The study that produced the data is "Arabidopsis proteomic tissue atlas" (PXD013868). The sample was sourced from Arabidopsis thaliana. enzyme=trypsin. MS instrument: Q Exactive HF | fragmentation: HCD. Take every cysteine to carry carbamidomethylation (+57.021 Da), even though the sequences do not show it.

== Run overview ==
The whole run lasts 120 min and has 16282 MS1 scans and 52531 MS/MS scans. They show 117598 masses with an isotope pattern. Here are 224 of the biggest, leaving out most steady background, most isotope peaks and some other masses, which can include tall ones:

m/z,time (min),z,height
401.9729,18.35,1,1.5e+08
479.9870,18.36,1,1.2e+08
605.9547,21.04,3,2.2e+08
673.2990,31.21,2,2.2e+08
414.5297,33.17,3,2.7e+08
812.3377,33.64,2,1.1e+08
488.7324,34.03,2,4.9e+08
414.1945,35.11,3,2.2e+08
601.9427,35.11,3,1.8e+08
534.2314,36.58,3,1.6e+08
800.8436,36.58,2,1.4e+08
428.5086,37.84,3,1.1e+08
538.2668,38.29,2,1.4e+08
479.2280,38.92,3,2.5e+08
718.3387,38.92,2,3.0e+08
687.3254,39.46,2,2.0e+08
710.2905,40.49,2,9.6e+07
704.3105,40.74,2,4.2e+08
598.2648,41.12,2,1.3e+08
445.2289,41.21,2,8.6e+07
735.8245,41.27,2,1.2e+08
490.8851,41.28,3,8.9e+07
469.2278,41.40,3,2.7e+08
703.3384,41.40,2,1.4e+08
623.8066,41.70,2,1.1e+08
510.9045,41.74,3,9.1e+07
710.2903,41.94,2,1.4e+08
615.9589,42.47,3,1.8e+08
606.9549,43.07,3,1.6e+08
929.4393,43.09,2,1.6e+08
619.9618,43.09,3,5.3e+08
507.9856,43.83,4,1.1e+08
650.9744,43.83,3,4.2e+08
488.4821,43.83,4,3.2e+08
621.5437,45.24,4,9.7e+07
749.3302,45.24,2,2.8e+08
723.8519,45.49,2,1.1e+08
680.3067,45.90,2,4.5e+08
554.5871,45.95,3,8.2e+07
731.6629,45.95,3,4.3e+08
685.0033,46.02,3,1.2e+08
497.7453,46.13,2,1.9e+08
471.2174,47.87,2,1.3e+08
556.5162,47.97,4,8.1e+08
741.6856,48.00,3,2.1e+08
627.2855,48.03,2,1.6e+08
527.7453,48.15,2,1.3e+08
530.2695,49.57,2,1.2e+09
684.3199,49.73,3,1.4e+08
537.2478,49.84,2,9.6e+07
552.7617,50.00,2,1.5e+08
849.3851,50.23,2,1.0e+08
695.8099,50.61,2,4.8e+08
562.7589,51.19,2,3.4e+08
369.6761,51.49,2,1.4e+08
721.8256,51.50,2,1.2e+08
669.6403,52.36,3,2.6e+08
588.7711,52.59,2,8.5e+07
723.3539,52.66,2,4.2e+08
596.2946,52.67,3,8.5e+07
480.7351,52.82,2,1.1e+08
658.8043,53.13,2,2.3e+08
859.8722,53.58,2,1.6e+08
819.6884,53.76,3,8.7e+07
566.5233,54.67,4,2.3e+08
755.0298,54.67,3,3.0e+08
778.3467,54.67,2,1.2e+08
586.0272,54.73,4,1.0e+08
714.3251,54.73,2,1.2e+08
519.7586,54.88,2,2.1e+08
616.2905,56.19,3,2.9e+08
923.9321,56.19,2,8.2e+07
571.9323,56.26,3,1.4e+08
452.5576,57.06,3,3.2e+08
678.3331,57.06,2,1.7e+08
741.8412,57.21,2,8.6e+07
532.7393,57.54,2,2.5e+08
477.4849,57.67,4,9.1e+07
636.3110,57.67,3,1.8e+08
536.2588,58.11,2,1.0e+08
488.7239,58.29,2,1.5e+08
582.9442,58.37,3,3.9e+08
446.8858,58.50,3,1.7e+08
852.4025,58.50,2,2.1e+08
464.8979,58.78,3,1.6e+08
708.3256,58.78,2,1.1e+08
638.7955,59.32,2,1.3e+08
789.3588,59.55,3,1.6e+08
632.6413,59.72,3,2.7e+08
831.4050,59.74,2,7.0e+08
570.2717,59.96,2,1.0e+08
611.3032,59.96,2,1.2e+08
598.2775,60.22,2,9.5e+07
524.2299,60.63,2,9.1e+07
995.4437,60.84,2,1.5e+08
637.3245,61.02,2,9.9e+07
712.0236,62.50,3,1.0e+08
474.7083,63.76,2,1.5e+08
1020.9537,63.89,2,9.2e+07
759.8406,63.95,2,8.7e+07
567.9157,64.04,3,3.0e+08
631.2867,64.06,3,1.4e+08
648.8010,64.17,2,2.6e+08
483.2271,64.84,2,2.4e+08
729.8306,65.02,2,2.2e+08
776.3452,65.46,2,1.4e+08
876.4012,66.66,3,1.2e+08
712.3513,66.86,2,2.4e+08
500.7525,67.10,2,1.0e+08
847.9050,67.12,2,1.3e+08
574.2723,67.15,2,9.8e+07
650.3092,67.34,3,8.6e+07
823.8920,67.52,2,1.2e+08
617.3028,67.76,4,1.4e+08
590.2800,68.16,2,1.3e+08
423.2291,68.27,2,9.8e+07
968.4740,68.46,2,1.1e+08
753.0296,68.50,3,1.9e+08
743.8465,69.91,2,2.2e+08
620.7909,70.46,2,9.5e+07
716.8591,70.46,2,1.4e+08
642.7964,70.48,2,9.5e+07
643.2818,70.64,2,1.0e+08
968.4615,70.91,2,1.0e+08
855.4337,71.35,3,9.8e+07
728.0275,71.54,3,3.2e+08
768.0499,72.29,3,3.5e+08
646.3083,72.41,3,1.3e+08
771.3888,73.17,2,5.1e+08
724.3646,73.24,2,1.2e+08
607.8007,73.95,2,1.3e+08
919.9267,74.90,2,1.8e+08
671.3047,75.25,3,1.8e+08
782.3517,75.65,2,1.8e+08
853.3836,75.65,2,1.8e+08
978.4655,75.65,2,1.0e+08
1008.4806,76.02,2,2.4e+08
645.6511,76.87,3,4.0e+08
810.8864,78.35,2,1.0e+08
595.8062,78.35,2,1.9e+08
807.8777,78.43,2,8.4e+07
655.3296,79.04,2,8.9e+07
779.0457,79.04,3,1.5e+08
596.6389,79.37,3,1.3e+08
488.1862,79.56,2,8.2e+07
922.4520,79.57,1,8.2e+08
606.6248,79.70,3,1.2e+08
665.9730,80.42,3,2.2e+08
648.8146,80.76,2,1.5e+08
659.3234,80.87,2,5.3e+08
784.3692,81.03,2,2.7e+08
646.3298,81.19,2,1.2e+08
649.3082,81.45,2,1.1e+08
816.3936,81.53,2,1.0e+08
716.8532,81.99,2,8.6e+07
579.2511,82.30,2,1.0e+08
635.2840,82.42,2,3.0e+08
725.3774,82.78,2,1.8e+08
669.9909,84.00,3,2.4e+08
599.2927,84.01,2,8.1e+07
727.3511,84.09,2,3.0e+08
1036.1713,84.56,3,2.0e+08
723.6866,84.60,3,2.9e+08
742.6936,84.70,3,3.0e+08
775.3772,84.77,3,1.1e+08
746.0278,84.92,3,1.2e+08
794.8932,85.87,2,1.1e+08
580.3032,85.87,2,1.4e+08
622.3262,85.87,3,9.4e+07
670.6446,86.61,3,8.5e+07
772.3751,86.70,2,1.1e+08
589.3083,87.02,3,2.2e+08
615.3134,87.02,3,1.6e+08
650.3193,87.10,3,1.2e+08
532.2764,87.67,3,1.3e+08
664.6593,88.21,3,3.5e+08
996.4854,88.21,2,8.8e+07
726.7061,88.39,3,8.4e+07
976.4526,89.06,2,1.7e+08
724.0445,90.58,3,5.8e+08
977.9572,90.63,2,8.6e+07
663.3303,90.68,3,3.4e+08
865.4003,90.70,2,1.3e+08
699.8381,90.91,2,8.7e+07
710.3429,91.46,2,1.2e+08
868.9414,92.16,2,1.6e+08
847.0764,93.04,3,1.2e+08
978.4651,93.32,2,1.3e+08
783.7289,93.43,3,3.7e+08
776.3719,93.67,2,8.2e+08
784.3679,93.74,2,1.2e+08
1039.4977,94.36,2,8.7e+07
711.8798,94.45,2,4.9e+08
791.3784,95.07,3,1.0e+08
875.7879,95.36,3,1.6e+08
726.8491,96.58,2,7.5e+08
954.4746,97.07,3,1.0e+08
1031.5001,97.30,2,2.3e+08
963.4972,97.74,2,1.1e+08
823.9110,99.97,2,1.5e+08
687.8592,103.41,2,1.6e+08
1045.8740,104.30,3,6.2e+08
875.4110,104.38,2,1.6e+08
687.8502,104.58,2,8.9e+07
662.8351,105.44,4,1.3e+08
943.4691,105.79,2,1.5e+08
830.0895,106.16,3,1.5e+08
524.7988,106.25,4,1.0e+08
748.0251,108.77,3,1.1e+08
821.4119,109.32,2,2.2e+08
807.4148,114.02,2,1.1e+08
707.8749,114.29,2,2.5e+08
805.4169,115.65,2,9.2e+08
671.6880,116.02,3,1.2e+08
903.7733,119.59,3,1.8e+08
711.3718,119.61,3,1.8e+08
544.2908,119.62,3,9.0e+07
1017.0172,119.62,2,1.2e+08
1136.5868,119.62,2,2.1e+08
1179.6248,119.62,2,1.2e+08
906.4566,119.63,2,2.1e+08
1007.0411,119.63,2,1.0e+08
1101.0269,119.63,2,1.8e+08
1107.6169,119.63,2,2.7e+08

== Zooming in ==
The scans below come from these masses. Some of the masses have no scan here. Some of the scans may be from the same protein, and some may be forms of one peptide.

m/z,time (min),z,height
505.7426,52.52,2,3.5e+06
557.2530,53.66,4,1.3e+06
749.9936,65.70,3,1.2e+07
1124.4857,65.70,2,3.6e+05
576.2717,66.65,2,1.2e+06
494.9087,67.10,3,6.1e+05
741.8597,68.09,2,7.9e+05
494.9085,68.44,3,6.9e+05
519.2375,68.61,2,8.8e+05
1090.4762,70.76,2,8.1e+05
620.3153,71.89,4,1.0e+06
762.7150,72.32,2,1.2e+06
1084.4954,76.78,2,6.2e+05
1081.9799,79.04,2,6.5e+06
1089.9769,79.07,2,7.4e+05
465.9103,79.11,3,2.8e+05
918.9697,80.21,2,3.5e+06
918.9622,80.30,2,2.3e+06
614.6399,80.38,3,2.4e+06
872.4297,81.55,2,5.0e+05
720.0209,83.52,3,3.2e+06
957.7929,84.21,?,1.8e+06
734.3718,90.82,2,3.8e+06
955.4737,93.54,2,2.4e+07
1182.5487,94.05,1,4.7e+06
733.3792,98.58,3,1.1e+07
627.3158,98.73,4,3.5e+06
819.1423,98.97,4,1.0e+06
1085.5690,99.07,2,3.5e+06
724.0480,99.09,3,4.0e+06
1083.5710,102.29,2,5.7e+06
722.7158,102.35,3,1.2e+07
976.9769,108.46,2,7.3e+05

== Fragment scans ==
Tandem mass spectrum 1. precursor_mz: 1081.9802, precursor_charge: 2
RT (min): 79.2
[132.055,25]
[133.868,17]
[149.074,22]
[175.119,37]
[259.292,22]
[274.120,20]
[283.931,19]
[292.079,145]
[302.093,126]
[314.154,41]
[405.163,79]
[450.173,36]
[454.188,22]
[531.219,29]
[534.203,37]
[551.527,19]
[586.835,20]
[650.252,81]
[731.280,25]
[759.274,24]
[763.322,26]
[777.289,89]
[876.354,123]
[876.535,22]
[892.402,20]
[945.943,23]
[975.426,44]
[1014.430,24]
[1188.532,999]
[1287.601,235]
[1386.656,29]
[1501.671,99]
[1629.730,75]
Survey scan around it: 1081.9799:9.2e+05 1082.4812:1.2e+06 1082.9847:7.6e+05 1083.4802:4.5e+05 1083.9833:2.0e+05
Candidates:
1. MCLEGADVVPAQEIAECDR, 99%
From: Meiosis-specific protein ASY2 (ASY2, F4JTJ9)
Labelled peaks:
mz,ion
1188.532,y10
1287.601,y11
292.079,b2
876.354,b8
1501.671,y13
777.289,b7
650.252,y5
405.163,b3
1629.730,y15
975.426,b9
175.119,y1
534.203,b4
450.173,y3
1386.656,y12
759.274,b7-H2O
274.120,internal-CL

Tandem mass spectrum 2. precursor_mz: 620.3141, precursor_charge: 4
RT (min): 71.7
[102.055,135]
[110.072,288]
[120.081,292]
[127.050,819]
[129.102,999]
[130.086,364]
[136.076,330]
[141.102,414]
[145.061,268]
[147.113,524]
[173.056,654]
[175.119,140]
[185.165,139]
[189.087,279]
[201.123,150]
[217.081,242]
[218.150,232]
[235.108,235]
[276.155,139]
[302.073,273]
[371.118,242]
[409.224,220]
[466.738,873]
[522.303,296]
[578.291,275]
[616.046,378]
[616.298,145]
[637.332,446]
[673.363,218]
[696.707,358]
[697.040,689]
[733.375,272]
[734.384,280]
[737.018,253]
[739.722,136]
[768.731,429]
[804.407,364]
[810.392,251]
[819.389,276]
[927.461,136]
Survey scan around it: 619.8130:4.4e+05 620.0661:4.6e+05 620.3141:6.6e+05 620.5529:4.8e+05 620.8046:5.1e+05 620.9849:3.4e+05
Candidates:
1. GDSEADDKLIQHLHLADGETLAK isolated at M+2, 90%
From: MATH domain-containing protein (At1g65150, A0A178WJD9)
Labelled peaks:
mz,ion
129.102,y1-H2O
697.040,y19(3+) 13C
173.056,b2
147.113,y1
768.731,y21(3+)
130.086,y1-NH3
804.407,y8
696.707,y19(3+)
110.072,imm. H
734.384,y7 13C
733.375,y7
145.061,a2
371.118,b4-H2O
218.150,y2
201.123,y2-NH3
739.722,y20(3+)
102.055,imm. E

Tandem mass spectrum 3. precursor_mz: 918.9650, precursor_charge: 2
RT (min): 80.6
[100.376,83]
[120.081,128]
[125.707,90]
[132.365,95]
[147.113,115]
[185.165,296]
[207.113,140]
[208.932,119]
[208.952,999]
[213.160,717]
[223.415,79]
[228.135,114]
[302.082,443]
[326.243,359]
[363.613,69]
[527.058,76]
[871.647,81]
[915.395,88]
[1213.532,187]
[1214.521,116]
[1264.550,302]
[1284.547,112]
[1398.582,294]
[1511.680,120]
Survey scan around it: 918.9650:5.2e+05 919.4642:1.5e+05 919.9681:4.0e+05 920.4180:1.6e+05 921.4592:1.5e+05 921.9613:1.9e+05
Candidates:
1. LVILNANESDYTDLEK, 90%
From: KIB1-4 beta-propeller domain-containing protein (ATDOB12, Q9FIU9)
Labelled peaks:
mz,ion
213.160,b2
326.243,b3
185.165,a2
1398.582,y12
1213.532,y10
1511.680,y13
147.113,y1
228.135,internal-LN
1284.547,y11

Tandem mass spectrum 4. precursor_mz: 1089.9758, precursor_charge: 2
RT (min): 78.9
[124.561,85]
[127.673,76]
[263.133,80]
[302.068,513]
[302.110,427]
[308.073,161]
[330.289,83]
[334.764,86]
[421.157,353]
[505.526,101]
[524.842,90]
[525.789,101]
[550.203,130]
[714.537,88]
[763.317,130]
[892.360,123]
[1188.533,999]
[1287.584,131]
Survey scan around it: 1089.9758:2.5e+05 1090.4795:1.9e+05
Compared with scan 1, this peptide measures about 15.99 Da heavier. The peaks in common include that scan's y10. Moved by the same mass: scan 1's b2 to 308.073, b3 to 421.157, b4 to 550.203, b8 to 892.360.
Candidates:
1. M[Oxidation]CLEGADVVPAQEIAECDR, 90%
From: Meiosis-specific protein ASY2 (ASY2, F4JTJ9)
Labelled peaks:
mz,ion
1188.533,y10
421.157,b3
308.073,b2
1287.584,b12
550.203,b4
892.360,b8

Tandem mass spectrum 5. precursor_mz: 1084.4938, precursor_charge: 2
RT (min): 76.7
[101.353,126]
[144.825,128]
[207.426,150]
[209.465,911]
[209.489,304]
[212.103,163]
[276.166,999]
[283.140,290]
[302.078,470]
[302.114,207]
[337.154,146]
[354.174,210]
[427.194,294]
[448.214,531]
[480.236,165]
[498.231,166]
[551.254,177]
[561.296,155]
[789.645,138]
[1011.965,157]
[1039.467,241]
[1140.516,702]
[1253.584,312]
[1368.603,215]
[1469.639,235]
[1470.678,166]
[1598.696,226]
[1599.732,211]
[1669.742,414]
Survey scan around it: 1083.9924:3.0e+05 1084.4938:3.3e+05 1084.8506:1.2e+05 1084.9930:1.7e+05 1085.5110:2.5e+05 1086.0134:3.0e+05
Candidates:
1. GSPNAAAETDLTTDDFIGDTR isolated at M+1, 99%
From: Protein MRG2 (MRG2, Q4V3E2)
Labelled peaks:
mz,ion
276.166,y2
1140.516,y10
448.214,y4
1669.742,y15
1253.584,y11
427.194,b5
283.140,internal-PNA
1039.467,y9
1598.696,y14
1368.603,y12
354.174,internal-PNAA
551.254,b7-H2O
498.231,b6
212.103,internal-PN
1011.965,y19(2+)
561.296,y5

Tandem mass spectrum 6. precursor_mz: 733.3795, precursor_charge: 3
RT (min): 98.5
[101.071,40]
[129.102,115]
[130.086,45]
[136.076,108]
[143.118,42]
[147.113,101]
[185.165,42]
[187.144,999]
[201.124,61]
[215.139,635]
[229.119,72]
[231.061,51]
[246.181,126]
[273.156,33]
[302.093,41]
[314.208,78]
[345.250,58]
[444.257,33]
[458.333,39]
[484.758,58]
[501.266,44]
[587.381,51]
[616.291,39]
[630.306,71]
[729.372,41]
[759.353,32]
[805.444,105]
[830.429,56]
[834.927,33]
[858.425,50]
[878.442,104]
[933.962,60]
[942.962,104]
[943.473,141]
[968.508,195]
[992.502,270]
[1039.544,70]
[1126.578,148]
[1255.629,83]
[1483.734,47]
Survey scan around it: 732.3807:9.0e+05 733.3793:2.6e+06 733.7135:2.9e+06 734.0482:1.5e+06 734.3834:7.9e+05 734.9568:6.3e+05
Candidates:
1. TLVESGKDIESAYW[Dioxidation]ELVVK, 90%
From: Transaldolase (AN1_LOCUS22108, A0A654G0W2)
Labelled peaks:
mz,ion
187.144,a2
215.139,b2
992.502,y17(2+)
968.508,y7
1126.578,y9
246.181,y2
129.102,y1-H2O
136.076,imm. Y
805.444,y6
878.442,y15(2+)
942.962,y16(2+)
147.113,y1
1255.629,y10
314.208,b3
229.119,internal-VE
1039.544,y8
201.124,internal-VE-CO
933.962,y16-H2O(2+)
345.250,y3
484.758,y7(2+)
830.429,b8
587.381,y5
1483.734,y12
130.086,y1-NH3
458.333,y4
273.156,internal-SGK
834.927,y14(2+)

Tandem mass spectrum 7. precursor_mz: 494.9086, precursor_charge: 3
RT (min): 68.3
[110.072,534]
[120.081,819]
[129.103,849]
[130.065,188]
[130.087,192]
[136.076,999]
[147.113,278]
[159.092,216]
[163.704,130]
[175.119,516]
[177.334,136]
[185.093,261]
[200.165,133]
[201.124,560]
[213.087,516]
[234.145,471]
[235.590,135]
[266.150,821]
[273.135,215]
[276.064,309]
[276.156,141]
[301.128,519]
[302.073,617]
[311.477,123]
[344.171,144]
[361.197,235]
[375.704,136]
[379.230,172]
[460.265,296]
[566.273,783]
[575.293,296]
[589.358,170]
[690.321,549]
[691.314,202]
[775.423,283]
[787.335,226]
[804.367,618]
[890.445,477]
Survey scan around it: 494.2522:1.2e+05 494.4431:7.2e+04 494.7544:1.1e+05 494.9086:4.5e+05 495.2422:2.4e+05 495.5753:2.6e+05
Candidates:
1. HYPPALNDDVWR, 99%
From: Calmodulin-binding protein 60 B (CBP60B, Q9FKL6)
Labelled peaks:
mz,ion
136.076,imm. Y
266.150,internal-PPA
566.273,b5
804.367,y6
690.321,y5
110.072,imm. H
301.128,b2
175.119,y1
460.265,y3
575.293,y4
361.197,y2
787.335,y6-NH3
159.092,imm. W
273.135,a2
344.171,y2-NH3

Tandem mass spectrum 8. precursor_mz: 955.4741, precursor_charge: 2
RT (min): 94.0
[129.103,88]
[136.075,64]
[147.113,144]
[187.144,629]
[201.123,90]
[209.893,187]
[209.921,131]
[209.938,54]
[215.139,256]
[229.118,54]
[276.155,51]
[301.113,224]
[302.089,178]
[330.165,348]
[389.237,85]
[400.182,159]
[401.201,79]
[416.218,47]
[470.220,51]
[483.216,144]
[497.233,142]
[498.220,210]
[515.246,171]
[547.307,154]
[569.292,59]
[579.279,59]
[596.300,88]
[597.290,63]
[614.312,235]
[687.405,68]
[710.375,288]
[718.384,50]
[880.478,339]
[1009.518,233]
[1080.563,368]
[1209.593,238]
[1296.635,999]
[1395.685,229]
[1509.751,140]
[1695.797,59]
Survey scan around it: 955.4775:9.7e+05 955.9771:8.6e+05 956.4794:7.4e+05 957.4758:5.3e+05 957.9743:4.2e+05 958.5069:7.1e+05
Candidates:
1. TIDANVSEAEGIYSALEK, 99%
From: Transaldolase (AN1_LOCUS22108, A0A654G0W2)
Labelled peaks:
mz,ion
1296.635,y12
187.144,a2
1080.563,y10
330.165,b3
880.478,y8
710.375,y6
215.139,b2
1209.593,y11
614.312,b6
1009.518,y9
1395.685,y13
301.113,internal-DAN
498.220,b5-NH3
515.246,b5
400.182,internal-DANV
547.307,y5
147.113,y1
497.233,b5-H2O
1509.751,y14
201.123,internal-ID-CO
129.103,y1-H2O
596.300,b6-H2O
389.237,y3
401.201,b4
136.075,imm. Y
597.290,b6-NH3
1695.797,y16
229.118,internal-ID
276.155,y2

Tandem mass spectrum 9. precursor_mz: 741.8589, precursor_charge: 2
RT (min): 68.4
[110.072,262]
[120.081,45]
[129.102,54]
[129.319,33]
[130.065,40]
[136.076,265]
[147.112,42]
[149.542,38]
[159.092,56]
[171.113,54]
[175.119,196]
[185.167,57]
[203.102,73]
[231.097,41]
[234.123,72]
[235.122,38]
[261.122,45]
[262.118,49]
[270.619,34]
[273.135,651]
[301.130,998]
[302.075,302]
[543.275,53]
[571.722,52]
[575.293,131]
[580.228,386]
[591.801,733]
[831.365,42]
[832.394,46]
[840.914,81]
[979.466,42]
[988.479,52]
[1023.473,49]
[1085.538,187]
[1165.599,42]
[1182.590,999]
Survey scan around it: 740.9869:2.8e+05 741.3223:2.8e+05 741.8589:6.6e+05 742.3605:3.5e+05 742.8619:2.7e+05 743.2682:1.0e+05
Same neutral mass as scan 7, at another charge and at about the same time. The peaks in common include that scan's b2, y1 and y4.
Candidates:
1. HYPPALNDDVWR, 99%
From: Calmodulin-binding protein 60 B (CBP60B, Q9FKL6)
Labelled peaks:
mz,ion
1182.590,y10
301.130,b2
591.801,y10(2+)
273.135,a2
136.076,imm. Y
110.072,imm. H
175.119,y1
1085.538,y9
575.293,y4
159.092,imm. W
543.275,y9(2+)
988.479,y8
261.122,internal-YP

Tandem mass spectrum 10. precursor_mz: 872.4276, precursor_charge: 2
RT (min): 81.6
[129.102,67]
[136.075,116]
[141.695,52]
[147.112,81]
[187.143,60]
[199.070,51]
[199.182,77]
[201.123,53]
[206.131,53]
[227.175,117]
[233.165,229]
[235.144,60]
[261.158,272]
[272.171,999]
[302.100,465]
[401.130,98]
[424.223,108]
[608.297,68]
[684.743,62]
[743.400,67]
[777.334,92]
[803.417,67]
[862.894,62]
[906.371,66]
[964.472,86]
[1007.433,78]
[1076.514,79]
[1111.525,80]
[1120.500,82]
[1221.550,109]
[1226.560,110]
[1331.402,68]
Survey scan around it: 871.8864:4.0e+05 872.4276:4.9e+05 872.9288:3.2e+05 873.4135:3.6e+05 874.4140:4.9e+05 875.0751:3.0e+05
Candidates:
1. IFYVTLTESTDSDPR, 99%
From: Probable ubiquitin conjugation factor E4 (PUB1, Q9LF41)
Labelled peaks:
mz,ion
272.171,y2
261.158,b2
233.165,a2
136.075,imm. Y
1221.550,y11
424.223,b3
777.334,y7
1120.500,y10
1007.433,y9
906.371,y8
201.123,internal-VT

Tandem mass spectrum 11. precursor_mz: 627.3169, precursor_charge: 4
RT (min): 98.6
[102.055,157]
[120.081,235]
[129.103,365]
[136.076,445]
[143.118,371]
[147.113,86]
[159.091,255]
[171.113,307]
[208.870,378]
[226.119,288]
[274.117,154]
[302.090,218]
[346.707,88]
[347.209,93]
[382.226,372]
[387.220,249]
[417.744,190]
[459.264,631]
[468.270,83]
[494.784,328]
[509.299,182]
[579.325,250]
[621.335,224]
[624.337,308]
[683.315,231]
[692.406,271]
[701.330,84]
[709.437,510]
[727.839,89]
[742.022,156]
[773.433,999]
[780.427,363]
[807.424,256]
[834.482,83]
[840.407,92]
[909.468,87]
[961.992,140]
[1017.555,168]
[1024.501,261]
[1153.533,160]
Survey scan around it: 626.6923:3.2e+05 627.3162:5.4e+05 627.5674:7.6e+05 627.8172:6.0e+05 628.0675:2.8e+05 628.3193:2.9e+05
Candidates:
1. LGIDWNKVGEQLEDEGVDSFKK, 90%
From: Transaldolase (AN1_LOCUS22108, A0A654G0W2)
Labelled peaks:
mz,ion
143.118,a2
129.103,y1-H2O
780.427,y7
624.337,y5
171.113,b2
1024.501,y9
159.091,imm. W
120.081,imm. F
509.299,y4
1153.533,y10
102.055,imm. E
840.407,y15(2+)
909.468,y8
147.113,y1
Further peaks fit a co-eluting peptide: HAIVSAIAATAVPALVM[Oxidation]AR [z=3] - b6 579.325, b7 692.406, y7 773.433, b9 834.482

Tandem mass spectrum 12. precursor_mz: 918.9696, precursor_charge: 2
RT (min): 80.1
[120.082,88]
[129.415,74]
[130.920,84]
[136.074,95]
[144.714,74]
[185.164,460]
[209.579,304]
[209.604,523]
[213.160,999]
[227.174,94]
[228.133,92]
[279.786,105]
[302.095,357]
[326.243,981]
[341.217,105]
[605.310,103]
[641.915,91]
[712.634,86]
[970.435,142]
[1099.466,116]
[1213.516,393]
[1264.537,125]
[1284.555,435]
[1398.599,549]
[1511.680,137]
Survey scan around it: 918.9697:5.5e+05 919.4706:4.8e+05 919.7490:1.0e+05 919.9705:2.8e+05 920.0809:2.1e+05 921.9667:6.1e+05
Same precursor as scan 3. Shared peaks include that scan's b2, b3, y10, y11, y12 and y13.
Candidates:
1. LVILNANESDYTDLEK, 90%
From: KIB1-4 beta-propeller domain-containing protein (ATDOB12, Q9FIU9)
Labelled peaks:
mz,ion
213.160,b2
326.243,b3
1398.599,y12
185.164,a2
1284.555,y11
1213.516,y10
970.435,y8
1511.680,y13
1099.466,y9
341.217,internal-ILN
605.310,y5
136.074,imm. Y
227.174,internal-IL
228.133,internal-LN

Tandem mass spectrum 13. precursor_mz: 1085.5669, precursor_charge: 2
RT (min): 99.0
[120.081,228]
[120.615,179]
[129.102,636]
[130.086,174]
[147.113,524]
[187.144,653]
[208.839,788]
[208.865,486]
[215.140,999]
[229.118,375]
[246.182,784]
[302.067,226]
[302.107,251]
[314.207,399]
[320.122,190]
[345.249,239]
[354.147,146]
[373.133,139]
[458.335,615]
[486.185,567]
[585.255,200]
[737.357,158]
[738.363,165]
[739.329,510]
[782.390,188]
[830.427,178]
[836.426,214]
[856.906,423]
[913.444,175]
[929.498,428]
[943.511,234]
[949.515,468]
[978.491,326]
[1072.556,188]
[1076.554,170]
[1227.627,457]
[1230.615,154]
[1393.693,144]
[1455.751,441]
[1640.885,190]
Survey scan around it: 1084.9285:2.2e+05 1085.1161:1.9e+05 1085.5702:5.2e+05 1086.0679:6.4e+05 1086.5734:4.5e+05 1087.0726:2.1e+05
Against scan 6, the neutral mass is about 28.00 Da lighter. The peaks in common include scan 6's b2, b3, b8, y1, y2, y3 and y4. Shifted by that mass: that scan's y10 to 1227.627, y12 to 1455.751.
Candidates:
1. TLVESGKDIESAYW[Trp->Kynurenin]ELVVK, 90%
From: Transaldolase (AN1_LOCUS22108, A0A654G0W2)
Labelled peaks:
mz,ion
215.140,b2
246.182,y2
187.144,a2
129.102,y1-H2O
458.335,y4
147.113,y1
1227.627,y10
1455.751,y12
856.906,b15(2+)
314.207,b3
229.118,internal-VE
345.249,y3
943.511,b9
320.122,internal-W[Trp->Kynurenin]E
1072.556,b10
830.427,b8
913.444,b16(2+)
130.086,y1-NH3
1076.554,p-H2O(2+)
1230.615,b12
354.147,internal-YW[Trp->Kynurenin]
1393.693,b13

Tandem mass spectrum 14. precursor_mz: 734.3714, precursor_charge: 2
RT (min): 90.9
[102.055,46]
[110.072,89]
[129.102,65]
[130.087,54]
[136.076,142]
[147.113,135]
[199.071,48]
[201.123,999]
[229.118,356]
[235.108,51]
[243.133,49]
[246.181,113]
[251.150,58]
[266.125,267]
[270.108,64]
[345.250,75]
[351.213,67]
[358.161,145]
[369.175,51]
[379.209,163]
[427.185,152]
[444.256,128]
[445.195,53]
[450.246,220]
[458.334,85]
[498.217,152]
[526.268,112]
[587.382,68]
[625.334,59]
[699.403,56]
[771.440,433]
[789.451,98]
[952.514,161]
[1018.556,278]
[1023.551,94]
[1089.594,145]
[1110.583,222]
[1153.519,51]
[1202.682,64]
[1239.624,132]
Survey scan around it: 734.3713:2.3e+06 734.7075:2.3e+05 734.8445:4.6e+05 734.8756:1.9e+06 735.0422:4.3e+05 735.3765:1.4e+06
Compared with scan 13, this peptide measures about 702.39 Da lighter. Recurring here: scan 13's y1, y2, y3 and y4.
Candidates:
1. DIESAYW[Oxidation]ELVVK, 90%
From: Transaldolase (AN1_LOCUS22108, A0A654G0W2)
Labelled peaks:
mz,ion
201.123,a2
771.440,y6-H2O
229.118,b2
1110.583,y9
952.514,y7
498.217,b5-H2O
427.185,b4-H2O
358.161,b3
136.076,imm. Y
147.113,y1
1239.624,y10
246.181,y2
789.451,y6
1023.551,y8
458.334,y4
345.250,y3
587.382,y5
129.102,y1-H2O
130.087,y1-NH3
445.195,b4
235.108,internal-AY
243.133,internal-IE
102.055,imm. E

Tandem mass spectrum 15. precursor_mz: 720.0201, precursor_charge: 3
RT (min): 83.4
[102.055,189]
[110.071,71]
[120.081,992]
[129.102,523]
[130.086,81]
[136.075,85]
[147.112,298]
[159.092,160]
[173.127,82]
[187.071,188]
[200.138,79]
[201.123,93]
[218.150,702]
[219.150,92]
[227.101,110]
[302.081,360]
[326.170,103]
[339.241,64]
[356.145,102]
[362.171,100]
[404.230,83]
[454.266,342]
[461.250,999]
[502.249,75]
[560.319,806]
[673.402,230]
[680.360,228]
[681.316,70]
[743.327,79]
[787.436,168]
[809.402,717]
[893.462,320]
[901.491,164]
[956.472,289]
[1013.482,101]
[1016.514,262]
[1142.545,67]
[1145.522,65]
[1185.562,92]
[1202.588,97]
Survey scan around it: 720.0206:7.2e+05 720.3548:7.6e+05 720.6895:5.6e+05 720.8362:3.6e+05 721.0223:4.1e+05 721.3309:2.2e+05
Candidates:
1. KPIDPEEFGEDNNLVGWAK, 99%
From: Receptor-like protein kinase BRI1-like 3 (BRL3, Q9LJF3)
Labelled peaks:
mz,ion
461.250,y4
120.081,imm. F
560.319,y5
809.402,b7
218.150,y2
129.102,y1-H2O
454.266,b4
147.112,y1
956.472,b8
1016.514,y9
673.402,y6
680.360,b6
102.055,imm. E
187.071,internal-GE
901.491,y8
159.092,imm. W
227.101,internal-PE
326.170,internal-PID
356.145,internal-PEE
1202.588,y11
201.123,y2-NH3
1185.562,y11-NH3
404.230,y3
130.086,y1-NH3
743.327,b13(2+)
200.138,y2-H2O
1142.545,b10
339.241,b3

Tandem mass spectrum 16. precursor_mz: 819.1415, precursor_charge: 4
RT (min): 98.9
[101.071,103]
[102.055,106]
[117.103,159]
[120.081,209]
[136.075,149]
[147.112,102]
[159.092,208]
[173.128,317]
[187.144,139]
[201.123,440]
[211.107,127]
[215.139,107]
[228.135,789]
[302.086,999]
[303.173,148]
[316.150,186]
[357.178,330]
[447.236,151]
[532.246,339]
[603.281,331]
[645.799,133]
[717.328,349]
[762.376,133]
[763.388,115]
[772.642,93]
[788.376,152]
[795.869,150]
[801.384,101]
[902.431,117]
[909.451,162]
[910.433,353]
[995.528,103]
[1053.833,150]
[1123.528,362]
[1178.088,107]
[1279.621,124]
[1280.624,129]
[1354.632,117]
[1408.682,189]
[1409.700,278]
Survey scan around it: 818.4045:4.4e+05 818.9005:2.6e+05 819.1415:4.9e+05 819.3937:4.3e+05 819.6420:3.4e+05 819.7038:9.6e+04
Candidates:
1. LSDLTALHASSEEVTEWIGKDAMANANDAGR isolated at M+1, 90%
From: Probable ubiquitin conjugation factor E4 (PUB1, Q9LF41)
Labelled peaks:
mz,ion
201.123,b2
1123.528,y21-H2O(2+)
910.433,y17(2+)
717.328,y7
532.246,y5
603.281,y6
173.128,a2
159.092,imm. W
316.150,b3
788.376,y8
1053.833,y30(3+)
303.173,y3
187.144,internal-LT-CO
645.799,y13(2+)
1354.632,b13
215.139,internal-LT
102.055,imm. E

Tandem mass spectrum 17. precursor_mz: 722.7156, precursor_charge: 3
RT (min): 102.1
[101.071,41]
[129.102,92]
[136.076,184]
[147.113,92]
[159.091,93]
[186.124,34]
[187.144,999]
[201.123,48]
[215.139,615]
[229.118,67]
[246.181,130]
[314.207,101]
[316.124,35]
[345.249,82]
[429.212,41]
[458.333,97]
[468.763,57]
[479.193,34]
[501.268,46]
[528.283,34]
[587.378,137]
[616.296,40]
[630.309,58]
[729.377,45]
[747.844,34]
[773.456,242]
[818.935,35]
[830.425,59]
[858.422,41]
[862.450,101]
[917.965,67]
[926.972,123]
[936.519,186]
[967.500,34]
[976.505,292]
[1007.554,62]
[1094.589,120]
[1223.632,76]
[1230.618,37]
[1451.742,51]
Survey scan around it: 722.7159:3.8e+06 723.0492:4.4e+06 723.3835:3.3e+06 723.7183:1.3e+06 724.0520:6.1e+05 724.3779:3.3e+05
Relative to scan 13, this peptide measures about 3.99 Da lighter. Shared peaks include scan 13's b2, b3, b8, b12, y1, y2, y3 and y4. Moved by the same mass: scan 13's y10 to 1223.632, y12 to 1451.742.
Candidates:
1. TLVESGKDIESAYWELVVK, 99%
From: Transaldolase (AN1_LOCUS22108, A0A654G0W2)
Labelled peaks:
mz,ion
187.144,a2
215.139,b2
976.505,y17(2+)
773.456,y6
936.519,y7
136.076,imm. Y
587.378,y5
246.181,y2
926.972,y16(2+)
1094.589,y9
314.207,b3
862.450,y15(2+)
458.333,y4
159.091,imm. W
147.113,y1
129.102,y1-H2O
345.249,y3
1223.632,y10
229.118,internal-VE
917.965,y16-H2O(2+)
1007.554,y8
830.425,b8
468.763,y7(2+)
1451.742,y12
201.123,internal-VE-CO
429.212,internal-WEL
1230.618,b12
818.935,y14(2+)
528.283,internal-WELV
186.124,internal-GK
967.500,y17-H2O(2+)
479.193,internal-YWE

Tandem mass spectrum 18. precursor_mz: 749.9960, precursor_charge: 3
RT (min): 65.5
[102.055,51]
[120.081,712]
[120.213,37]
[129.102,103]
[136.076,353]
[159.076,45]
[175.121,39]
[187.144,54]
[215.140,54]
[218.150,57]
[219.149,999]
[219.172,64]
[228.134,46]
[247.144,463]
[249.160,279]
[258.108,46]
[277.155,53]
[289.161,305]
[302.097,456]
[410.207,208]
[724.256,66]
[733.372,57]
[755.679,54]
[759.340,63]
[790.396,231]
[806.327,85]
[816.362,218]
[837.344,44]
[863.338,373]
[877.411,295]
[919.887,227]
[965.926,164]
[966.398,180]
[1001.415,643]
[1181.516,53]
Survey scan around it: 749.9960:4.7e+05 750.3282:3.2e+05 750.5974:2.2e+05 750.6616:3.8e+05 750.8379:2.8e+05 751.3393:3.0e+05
Candidates:
1. FVYINDDEASKELCCDNR, 99%
From: Phospholipid-transporting ATPase 2 (ALA2, P98205)
Labelled peaks:
mz,ion
219.149,a2
120.081,imm. F
1001.415,y16(2+)
247.144,b2
863.338,y14(2+)
136.076,imm. Y
289.161,y2
249.160,internal-YI-CO
919.887,y15(2+)
410.207,b3
806.327,y13(2+)
724.256,y5
1181.516,y9
277.155,internal-YI
102.055,imm. E
228.134,internal-IN
159.076,internal-AS
837.344,y6
175.121,y1

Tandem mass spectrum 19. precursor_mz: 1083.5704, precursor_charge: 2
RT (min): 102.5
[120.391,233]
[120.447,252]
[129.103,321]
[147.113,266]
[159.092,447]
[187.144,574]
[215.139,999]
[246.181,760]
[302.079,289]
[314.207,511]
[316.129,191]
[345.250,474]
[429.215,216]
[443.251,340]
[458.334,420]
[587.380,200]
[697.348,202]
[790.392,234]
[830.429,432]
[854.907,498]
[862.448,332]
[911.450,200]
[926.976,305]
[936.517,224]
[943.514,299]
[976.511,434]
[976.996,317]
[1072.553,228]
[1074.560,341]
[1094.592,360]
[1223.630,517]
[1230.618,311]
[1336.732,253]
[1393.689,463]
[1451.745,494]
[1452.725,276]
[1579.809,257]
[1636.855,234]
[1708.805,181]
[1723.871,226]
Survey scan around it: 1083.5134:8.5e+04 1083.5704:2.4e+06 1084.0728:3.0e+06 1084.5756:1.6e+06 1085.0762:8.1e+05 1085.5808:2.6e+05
The same neutral mass as scan 17, at another charge and at about the same time. Shared peaks include that scan's y5, y7, y9, y10, y12, y15(2+), y16(2+) and y17(2+).
Candidates:
1. TLVESGKDIESAYWELVVK, 99%
From: Transaldolase (AN1_LOCUS22108, A0A654G0W2)
Labelled peaks:
mz,ion
215.139,b2
246.181,y2
187.144,a2
1223.630,y10
314.207,b3
854.907,b15(2+)
1451.745,y12
345.250,y3
1393.689,b13
159.092,imm. W
976.511,y17(2+)
830.429,b8
458.334,y4
1094.592,y9
1074.560,p-H2O(2+)
443.251,b4
862.448,y15(2+)
129.103,y1-H2O
1230.618,b12
926.976,y16(2+)
943.514,b9
147.113,y1
1336.732,y11
790.392,b14(2+)
1636.855,y14
1072.553,b10
1723.871,y15
936.517,y7
429.215,internal-WEL
697.348,b13(2+)
911.450,b16(2+)
587.380,y5
316.129,internal-WE
1708.805,b15

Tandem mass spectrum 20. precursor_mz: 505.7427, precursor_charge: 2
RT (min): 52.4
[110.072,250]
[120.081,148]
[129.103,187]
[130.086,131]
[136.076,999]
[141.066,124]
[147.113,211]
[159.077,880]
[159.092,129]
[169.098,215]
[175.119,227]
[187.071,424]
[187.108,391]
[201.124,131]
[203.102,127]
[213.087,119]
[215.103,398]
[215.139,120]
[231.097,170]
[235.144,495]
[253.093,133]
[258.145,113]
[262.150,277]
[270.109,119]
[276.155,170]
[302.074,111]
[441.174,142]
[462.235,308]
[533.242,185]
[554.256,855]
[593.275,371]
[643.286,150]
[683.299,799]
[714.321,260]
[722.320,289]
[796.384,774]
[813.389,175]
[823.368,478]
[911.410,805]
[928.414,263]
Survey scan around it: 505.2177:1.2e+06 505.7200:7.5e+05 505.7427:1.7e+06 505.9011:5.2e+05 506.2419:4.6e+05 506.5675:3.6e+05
Candidates:
1. VDLESYER, 99%
From: Meiosis-specific protein ASY2 (ASY2, F4JTJ9)
Labelled peaks:
mz,ion
136.076,imm. Y
554.256,y4
911.410,y7
683.299,y5
796.384,y6
215.103,b2
187.108,a2
175.119,y1

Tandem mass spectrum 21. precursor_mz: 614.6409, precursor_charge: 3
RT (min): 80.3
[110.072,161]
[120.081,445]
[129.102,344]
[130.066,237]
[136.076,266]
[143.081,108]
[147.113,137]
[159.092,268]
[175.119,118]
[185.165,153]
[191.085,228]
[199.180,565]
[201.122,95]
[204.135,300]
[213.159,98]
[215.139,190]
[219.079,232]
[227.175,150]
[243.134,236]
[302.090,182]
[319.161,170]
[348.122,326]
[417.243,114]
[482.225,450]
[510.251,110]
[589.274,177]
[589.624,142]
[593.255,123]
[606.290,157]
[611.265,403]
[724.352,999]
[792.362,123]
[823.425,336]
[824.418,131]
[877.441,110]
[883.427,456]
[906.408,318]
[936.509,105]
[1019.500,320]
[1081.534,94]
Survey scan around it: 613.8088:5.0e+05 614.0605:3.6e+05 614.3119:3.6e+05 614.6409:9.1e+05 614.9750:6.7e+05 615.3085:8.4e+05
Candidates:
1. KAYENWNLVIEYDGK, 99%
From: Calmodulin-binding protein 60 B (CBP60B, Q9FKL6)
Labelled peaks:
mz,ion
724.352,y6
482.225,y4
611.265,y5
129.102,y1-H2O
823.425,y7
1019.500,b8
906.408,b7
204.135,y2
159.092,imm. W
136.076,imm. Y
243.134,internal-IE
215.139,internal-IE-CO
319.161,y3
606.290,b5
185.165,internal-LV-CO
147.113,y1
792.362,b6
593.255,y5-H2O
510.251,b8(2+)
936.509,y8
213.159,internal-LV

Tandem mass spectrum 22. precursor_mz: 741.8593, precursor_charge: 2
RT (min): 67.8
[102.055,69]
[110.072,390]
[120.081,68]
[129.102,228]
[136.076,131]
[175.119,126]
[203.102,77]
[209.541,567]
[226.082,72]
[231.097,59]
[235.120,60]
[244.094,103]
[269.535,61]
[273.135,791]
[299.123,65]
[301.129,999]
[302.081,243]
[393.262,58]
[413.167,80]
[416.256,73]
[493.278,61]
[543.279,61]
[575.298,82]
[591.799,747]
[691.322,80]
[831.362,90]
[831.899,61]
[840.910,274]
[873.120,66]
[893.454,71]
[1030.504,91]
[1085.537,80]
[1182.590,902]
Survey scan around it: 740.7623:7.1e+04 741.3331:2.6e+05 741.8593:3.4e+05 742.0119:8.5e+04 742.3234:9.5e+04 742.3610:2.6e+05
The same neutral mass as scan 7, at another charge and at about the same time. Recurring here: that scan's b2, y1 and y4.
Candidates:
1. HYPPALNDDVWR, 90%
From: Calmodulin-binding protein 60 B (CBP60B, Q9FKL6)
Labelled peaks:
mz,ion
301.129,b2
1182.590,y10
273.135,a2
591.799,y10(2+)
110.072,imm. H
136.076,imm. Y
175.119,y1
575.298,y4
1085.537,y9
493.278,internal-PPALN

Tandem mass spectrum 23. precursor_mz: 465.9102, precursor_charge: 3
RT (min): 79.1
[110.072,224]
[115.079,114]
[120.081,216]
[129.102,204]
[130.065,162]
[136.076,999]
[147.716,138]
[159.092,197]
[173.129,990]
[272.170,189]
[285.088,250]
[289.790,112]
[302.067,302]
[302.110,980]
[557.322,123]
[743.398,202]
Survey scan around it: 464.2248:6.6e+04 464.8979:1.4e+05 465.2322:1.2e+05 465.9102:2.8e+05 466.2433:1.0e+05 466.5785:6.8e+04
Candidates:
1. SLVSHEWWVPR, 90%
From: Probable ubiquitin conjugation factor E4 (PUB1, Q9LF41)
Labelled peaks:
mz,ion
173.129,a2
110.072,imm. H
743.398,y5
159.092,imm. W
272.170,y2
557.322,y4

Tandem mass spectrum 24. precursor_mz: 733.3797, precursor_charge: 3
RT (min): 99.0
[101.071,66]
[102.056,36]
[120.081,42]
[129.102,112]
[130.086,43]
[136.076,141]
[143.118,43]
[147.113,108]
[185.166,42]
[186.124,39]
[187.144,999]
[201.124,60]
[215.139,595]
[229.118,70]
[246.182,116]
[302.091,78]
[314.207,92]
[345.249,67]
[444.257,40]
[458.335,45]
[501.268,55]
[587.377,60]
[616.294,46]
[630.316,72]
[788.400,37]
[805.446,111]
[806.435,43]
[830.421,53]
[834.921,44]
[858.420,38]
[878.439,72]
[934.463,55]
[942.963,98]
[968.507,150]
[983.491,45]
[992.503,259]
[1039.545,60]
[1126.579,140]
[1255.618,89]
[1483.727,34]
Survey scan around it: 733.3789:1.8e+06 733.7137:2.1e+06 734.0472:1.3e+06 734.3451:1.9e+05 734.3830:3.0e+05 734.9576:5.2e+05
The same precursor as scan 6. The peaks in common include that scan's y8, y9, y10, y12, y14(2+), y15(2+), y16(2+) and y17(2+).
Candidates:
1. TLVESGKDIESAYW[Dioxidation]ELVVK, 90%
From: Transaldolase (AN1_LOCUS22108, A0A654G0W2)
Labelled peaks:
mz,ion
187.144,a2
215.139,b2
992.503,y17(2+)
968.507,y7
136.076,imm. Y
1126.579,y9
246.182,y2
129.102,y1-H2O
805.446,y6
147.113,y1
942.963,y16(2+)
314.207,b3
1255.618,y10
878.439,y15(2+)
229.118,internal-VE
345.249,y3
587.377,y5
201.124,internal-VE-CO
1039.545,y8
830.421,b8
458.335,y4
983.491,y17-H2O(2+)
834.921,y14(2+)
130.086,y1-NH3
186.124,internal-GK
102.056,imm. E
1483.727,y12

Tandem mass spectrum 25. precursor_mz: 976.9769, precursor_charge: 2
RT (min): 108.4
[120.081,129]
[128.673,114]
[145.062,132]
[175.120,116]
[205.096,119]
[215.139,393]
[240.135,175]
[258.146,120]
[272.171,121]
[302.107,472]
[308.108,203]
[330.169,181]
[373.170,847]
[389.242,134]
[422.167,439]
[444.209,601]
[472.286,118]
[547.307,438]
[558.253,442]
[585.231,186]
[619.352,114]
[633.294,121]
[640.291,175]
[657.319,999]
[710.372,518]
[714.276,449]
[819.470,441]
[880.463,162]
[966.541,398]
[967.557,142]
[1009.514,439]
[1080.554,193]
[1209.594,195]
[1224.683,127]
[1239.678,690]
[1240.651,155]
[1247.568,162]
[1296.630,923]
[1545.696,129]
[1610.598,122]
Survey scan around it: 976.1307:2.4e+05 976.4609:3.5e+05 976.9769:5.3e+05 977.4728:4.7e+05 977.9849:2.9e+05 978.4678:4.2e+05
Against scan 8, this peptide measures about 43.01 Da heavier. Shared peaks include that scan's y3, y5, y6, y8, y9, y10, y11 and y12. Shifted by that mass: scan 8's b2 to 258.146, b3 to 373.170, b4 to 444.209, b5 to 558.253, b6 to 657.319.
Candidates:
1. [Carbamyl]-TIDANVSEAEGIYSALEK, 85%
From: Transaldolase (AN1_LOCUS22108, A0A654G0W2)
Labelled peaks:
mz,ion
657.319,b6
1296.630,y12
373.170,b3
444.209,b4
710.372,y6
558.253,b5
1009.514,y9
547.307,y5
1209.594,y11
1080.554,y10
640.291,b6-NH3
240.135,b2-H2O
880.463,y8
389.242,y3
145.062,b1
258.146,b2

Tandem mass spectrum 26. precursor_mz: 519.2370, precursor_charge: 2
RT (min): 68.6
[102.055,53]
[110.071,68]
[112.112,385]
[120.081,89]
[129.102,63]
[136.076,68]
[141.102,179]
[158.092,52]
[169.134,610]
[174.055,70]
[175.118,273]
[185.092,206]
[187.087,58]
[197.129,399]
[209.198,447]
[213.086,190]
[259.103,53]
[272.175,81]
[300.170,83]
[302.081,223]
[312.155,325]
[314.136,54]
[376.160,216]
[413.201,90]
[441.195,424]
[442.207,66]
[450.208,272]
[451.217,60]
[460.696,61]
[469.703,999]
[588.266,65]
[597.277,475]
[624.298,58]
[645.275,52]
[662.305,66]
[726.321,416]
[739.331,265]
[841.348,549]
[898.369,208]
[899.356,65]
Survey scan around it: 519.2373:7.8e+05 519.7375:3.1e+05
Candidates: no peptide assigned

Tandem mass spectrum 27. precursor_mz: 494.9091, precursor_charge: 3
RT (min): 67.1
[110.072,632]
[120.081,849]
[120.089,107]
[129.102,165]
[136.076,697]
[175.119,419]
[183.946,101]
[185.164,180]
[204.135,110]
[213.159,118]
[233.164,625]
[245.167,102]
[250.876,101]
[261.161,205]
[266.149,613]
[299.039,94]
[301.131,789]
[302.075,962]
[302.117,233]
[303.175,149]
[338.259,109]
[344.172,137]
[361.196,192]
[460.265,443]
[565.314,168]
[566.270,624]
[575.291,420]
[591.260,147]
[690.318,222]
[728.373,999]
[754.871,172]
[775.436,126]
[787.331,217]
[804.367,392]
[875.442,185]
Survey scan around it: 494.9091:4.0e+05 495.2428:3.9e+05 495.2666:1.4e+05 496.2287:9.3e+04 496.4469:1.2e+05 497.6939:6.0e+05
Same neutral mass as scan 22, at another charge. The peaks in common include scan 22's b2, y1 and y4.
Candidates:
1. HYPPALNDDVWR, 99%
From: Calmodulin-binding protein 60 B (CBP60B, Q9FKL6)
Labelled peaks:
mz,ion
301.131,b2
136.076,imm. Y
110.072,imm. H
566.270,b5
266.149,internal-PPA
460.265,y3
575.291,y4
175.119,y1
804.367,y6
690.318,y5
787.331,y6-NH3
361.196,y2
344.172,y2-NH3

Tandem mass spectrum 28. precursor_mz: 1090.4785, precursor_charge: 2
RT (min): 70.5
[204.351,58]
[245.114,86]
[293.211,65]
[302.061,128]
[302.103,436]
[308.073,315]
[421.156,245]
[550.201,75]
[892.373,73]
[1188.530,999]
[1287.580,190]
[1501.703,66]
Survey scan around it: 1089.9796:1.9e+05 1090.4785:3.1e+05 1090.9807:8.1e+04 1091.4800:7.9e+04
Candidates:
1. M[Oxidation]CLEGADVVPAQEIAECDR isolated at M+1, 90%
From: Meiosis-specific protein ASY2 (ASY2, F4JTJ9)
Labelled peaks:
mz,ion
1188.530,y10
308.073,b2
421.156,b3
1287.580,b12
550.201,b4
892.373,y7
1501.703,y13

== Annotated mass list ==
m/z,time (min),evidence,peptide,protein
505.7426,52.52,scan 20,VDLESYER,ASY2
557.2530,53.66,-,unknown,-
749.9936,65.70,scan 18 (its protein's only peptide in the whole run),FVYINDDEASKELCCDNR,ALA2 (rests on one peptide)
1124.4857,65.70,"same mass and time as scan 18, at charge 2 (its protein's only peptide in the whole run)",FVYINDDEASKELCCDNR,ALA2 (rests on one peptide)
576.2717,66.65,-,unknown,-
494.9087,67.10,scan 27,HYPPALNDDVWR,CBP60B
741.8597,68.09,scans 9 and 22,HYPPALNDDVWR,CBP60B
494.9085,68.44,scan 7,HYPPALNDDVWR,CBP60B
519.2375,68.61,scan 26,unknown,-
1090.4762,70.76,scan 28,M[Oxidation]CLEGADVVPAQEIAECDR isolated at M+1,ASY2
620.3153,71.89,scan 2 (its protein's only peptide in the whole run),GDSEADDKLIQHLHLADGETLAK isolated at M+2,MATH domain-containing protein (A0A178WJD9) (rests on one peptide)
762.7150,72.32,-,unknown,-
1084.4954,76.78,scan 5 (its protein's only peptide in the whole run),GSPNAAAETDLTTDDFIGDTR isolated at M+1,MRG2 (rests on one peptide)
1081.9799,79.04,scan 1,MCLEGADVVPAQEIAECDR,ASY2
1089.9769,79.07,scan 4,M[Oxidation]CLEGADVVPAQEIAECDR,ASY2
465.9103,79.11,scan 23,SLVSHEWWVPR,PUB1
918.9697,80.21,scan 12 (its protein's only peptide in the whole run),LVILNANESDYTDLEK,ATDOB12 (rests on one peptide)
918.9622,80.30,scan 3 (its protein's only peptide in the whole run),LVILNANESDYTDLEK,ATDOB12 (rests on one peptide)
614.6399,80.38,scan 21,KAYENWNLVIEYDGK,CBP60B
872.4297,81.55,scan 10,IFYVTLTESTDSDPR,PUB1
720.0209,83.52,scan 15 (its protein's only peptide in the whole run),KPIDPEEFGEDNNLVGWAK,BRL3 (rests on one peptide)
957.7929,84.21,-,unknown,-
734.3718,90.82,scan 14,DIESAYW[Oxidation]ELVVK,Transaldolase (A0A654G0W2)
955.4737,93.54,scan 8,TIDANVSEAEGIYSALEK,Transaldolase (A0A654G0W2)
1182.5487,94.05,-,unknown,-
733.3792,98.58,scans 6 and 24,TLVESGKDIESAYW[Dioxidation]ELVVK,Transaldolase (A0A654G0W2)
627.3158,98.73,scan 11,LGIDWNKVGEQLEDEGVDSFKK,Transaldolase (A0A654G0W2)
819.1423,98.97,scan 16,LSDLTALHASSEEVTEWIGKDAMANANDAGR isolated at M+1,PUB1
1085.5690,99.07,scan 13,TLVESGKDIESAYW[Trp->Kynurenin]ELVVK,Transaldolase (A0A654G0W2)
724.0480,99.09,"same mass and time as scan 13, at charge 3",TLVESGKDIESAYW[Trp->Kynurenin]ELVVK,Transaldolase (A0A654G0W2)
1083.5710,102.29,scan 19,TLVESGKDIESAYWELVVK,Transaldolase (A0A654G0W2)
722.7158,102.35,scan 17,TLVESGKDIESAYWELVVK,Transaldolase (A0A654G0W2)
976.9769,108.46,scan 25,[Carbamyl]-TIDANVSEAEGIYSALEK,Transaldolase (A0A654G0W2)

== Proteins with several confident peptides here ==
- Scans 1, 4, 20 and 28: 2 peptides of Meiosis-specific protein ASY2 (ASY2, F4JTJ9). These scans cover residues 862-869 and 987-1005 of its 1399 residues.
- Scans 6, 8, 11, 13, 14, 17, 19, 24 and 25: 4 peptides of Transaldolase (AN1_LOCUS22108, A0A654G0W2). These scans cover residues 134-152 and 378-417 of its 438 residues.
- Scans 7, 9, 21, 22 and 27: 2 peptides of Calmodulin-binding protein 60 B (CBP60B, Q9FKL6). These scans cover residues 249-260 and 375-389 of its 647 residues.
- Scans 10, 16 and 23: 3 peptides of Probable ubiquitin conjugation factor E4 (PUB1, Q9LF41). These scans cover residues 21-35, 240-250 and 405-435 of its 1038 residues.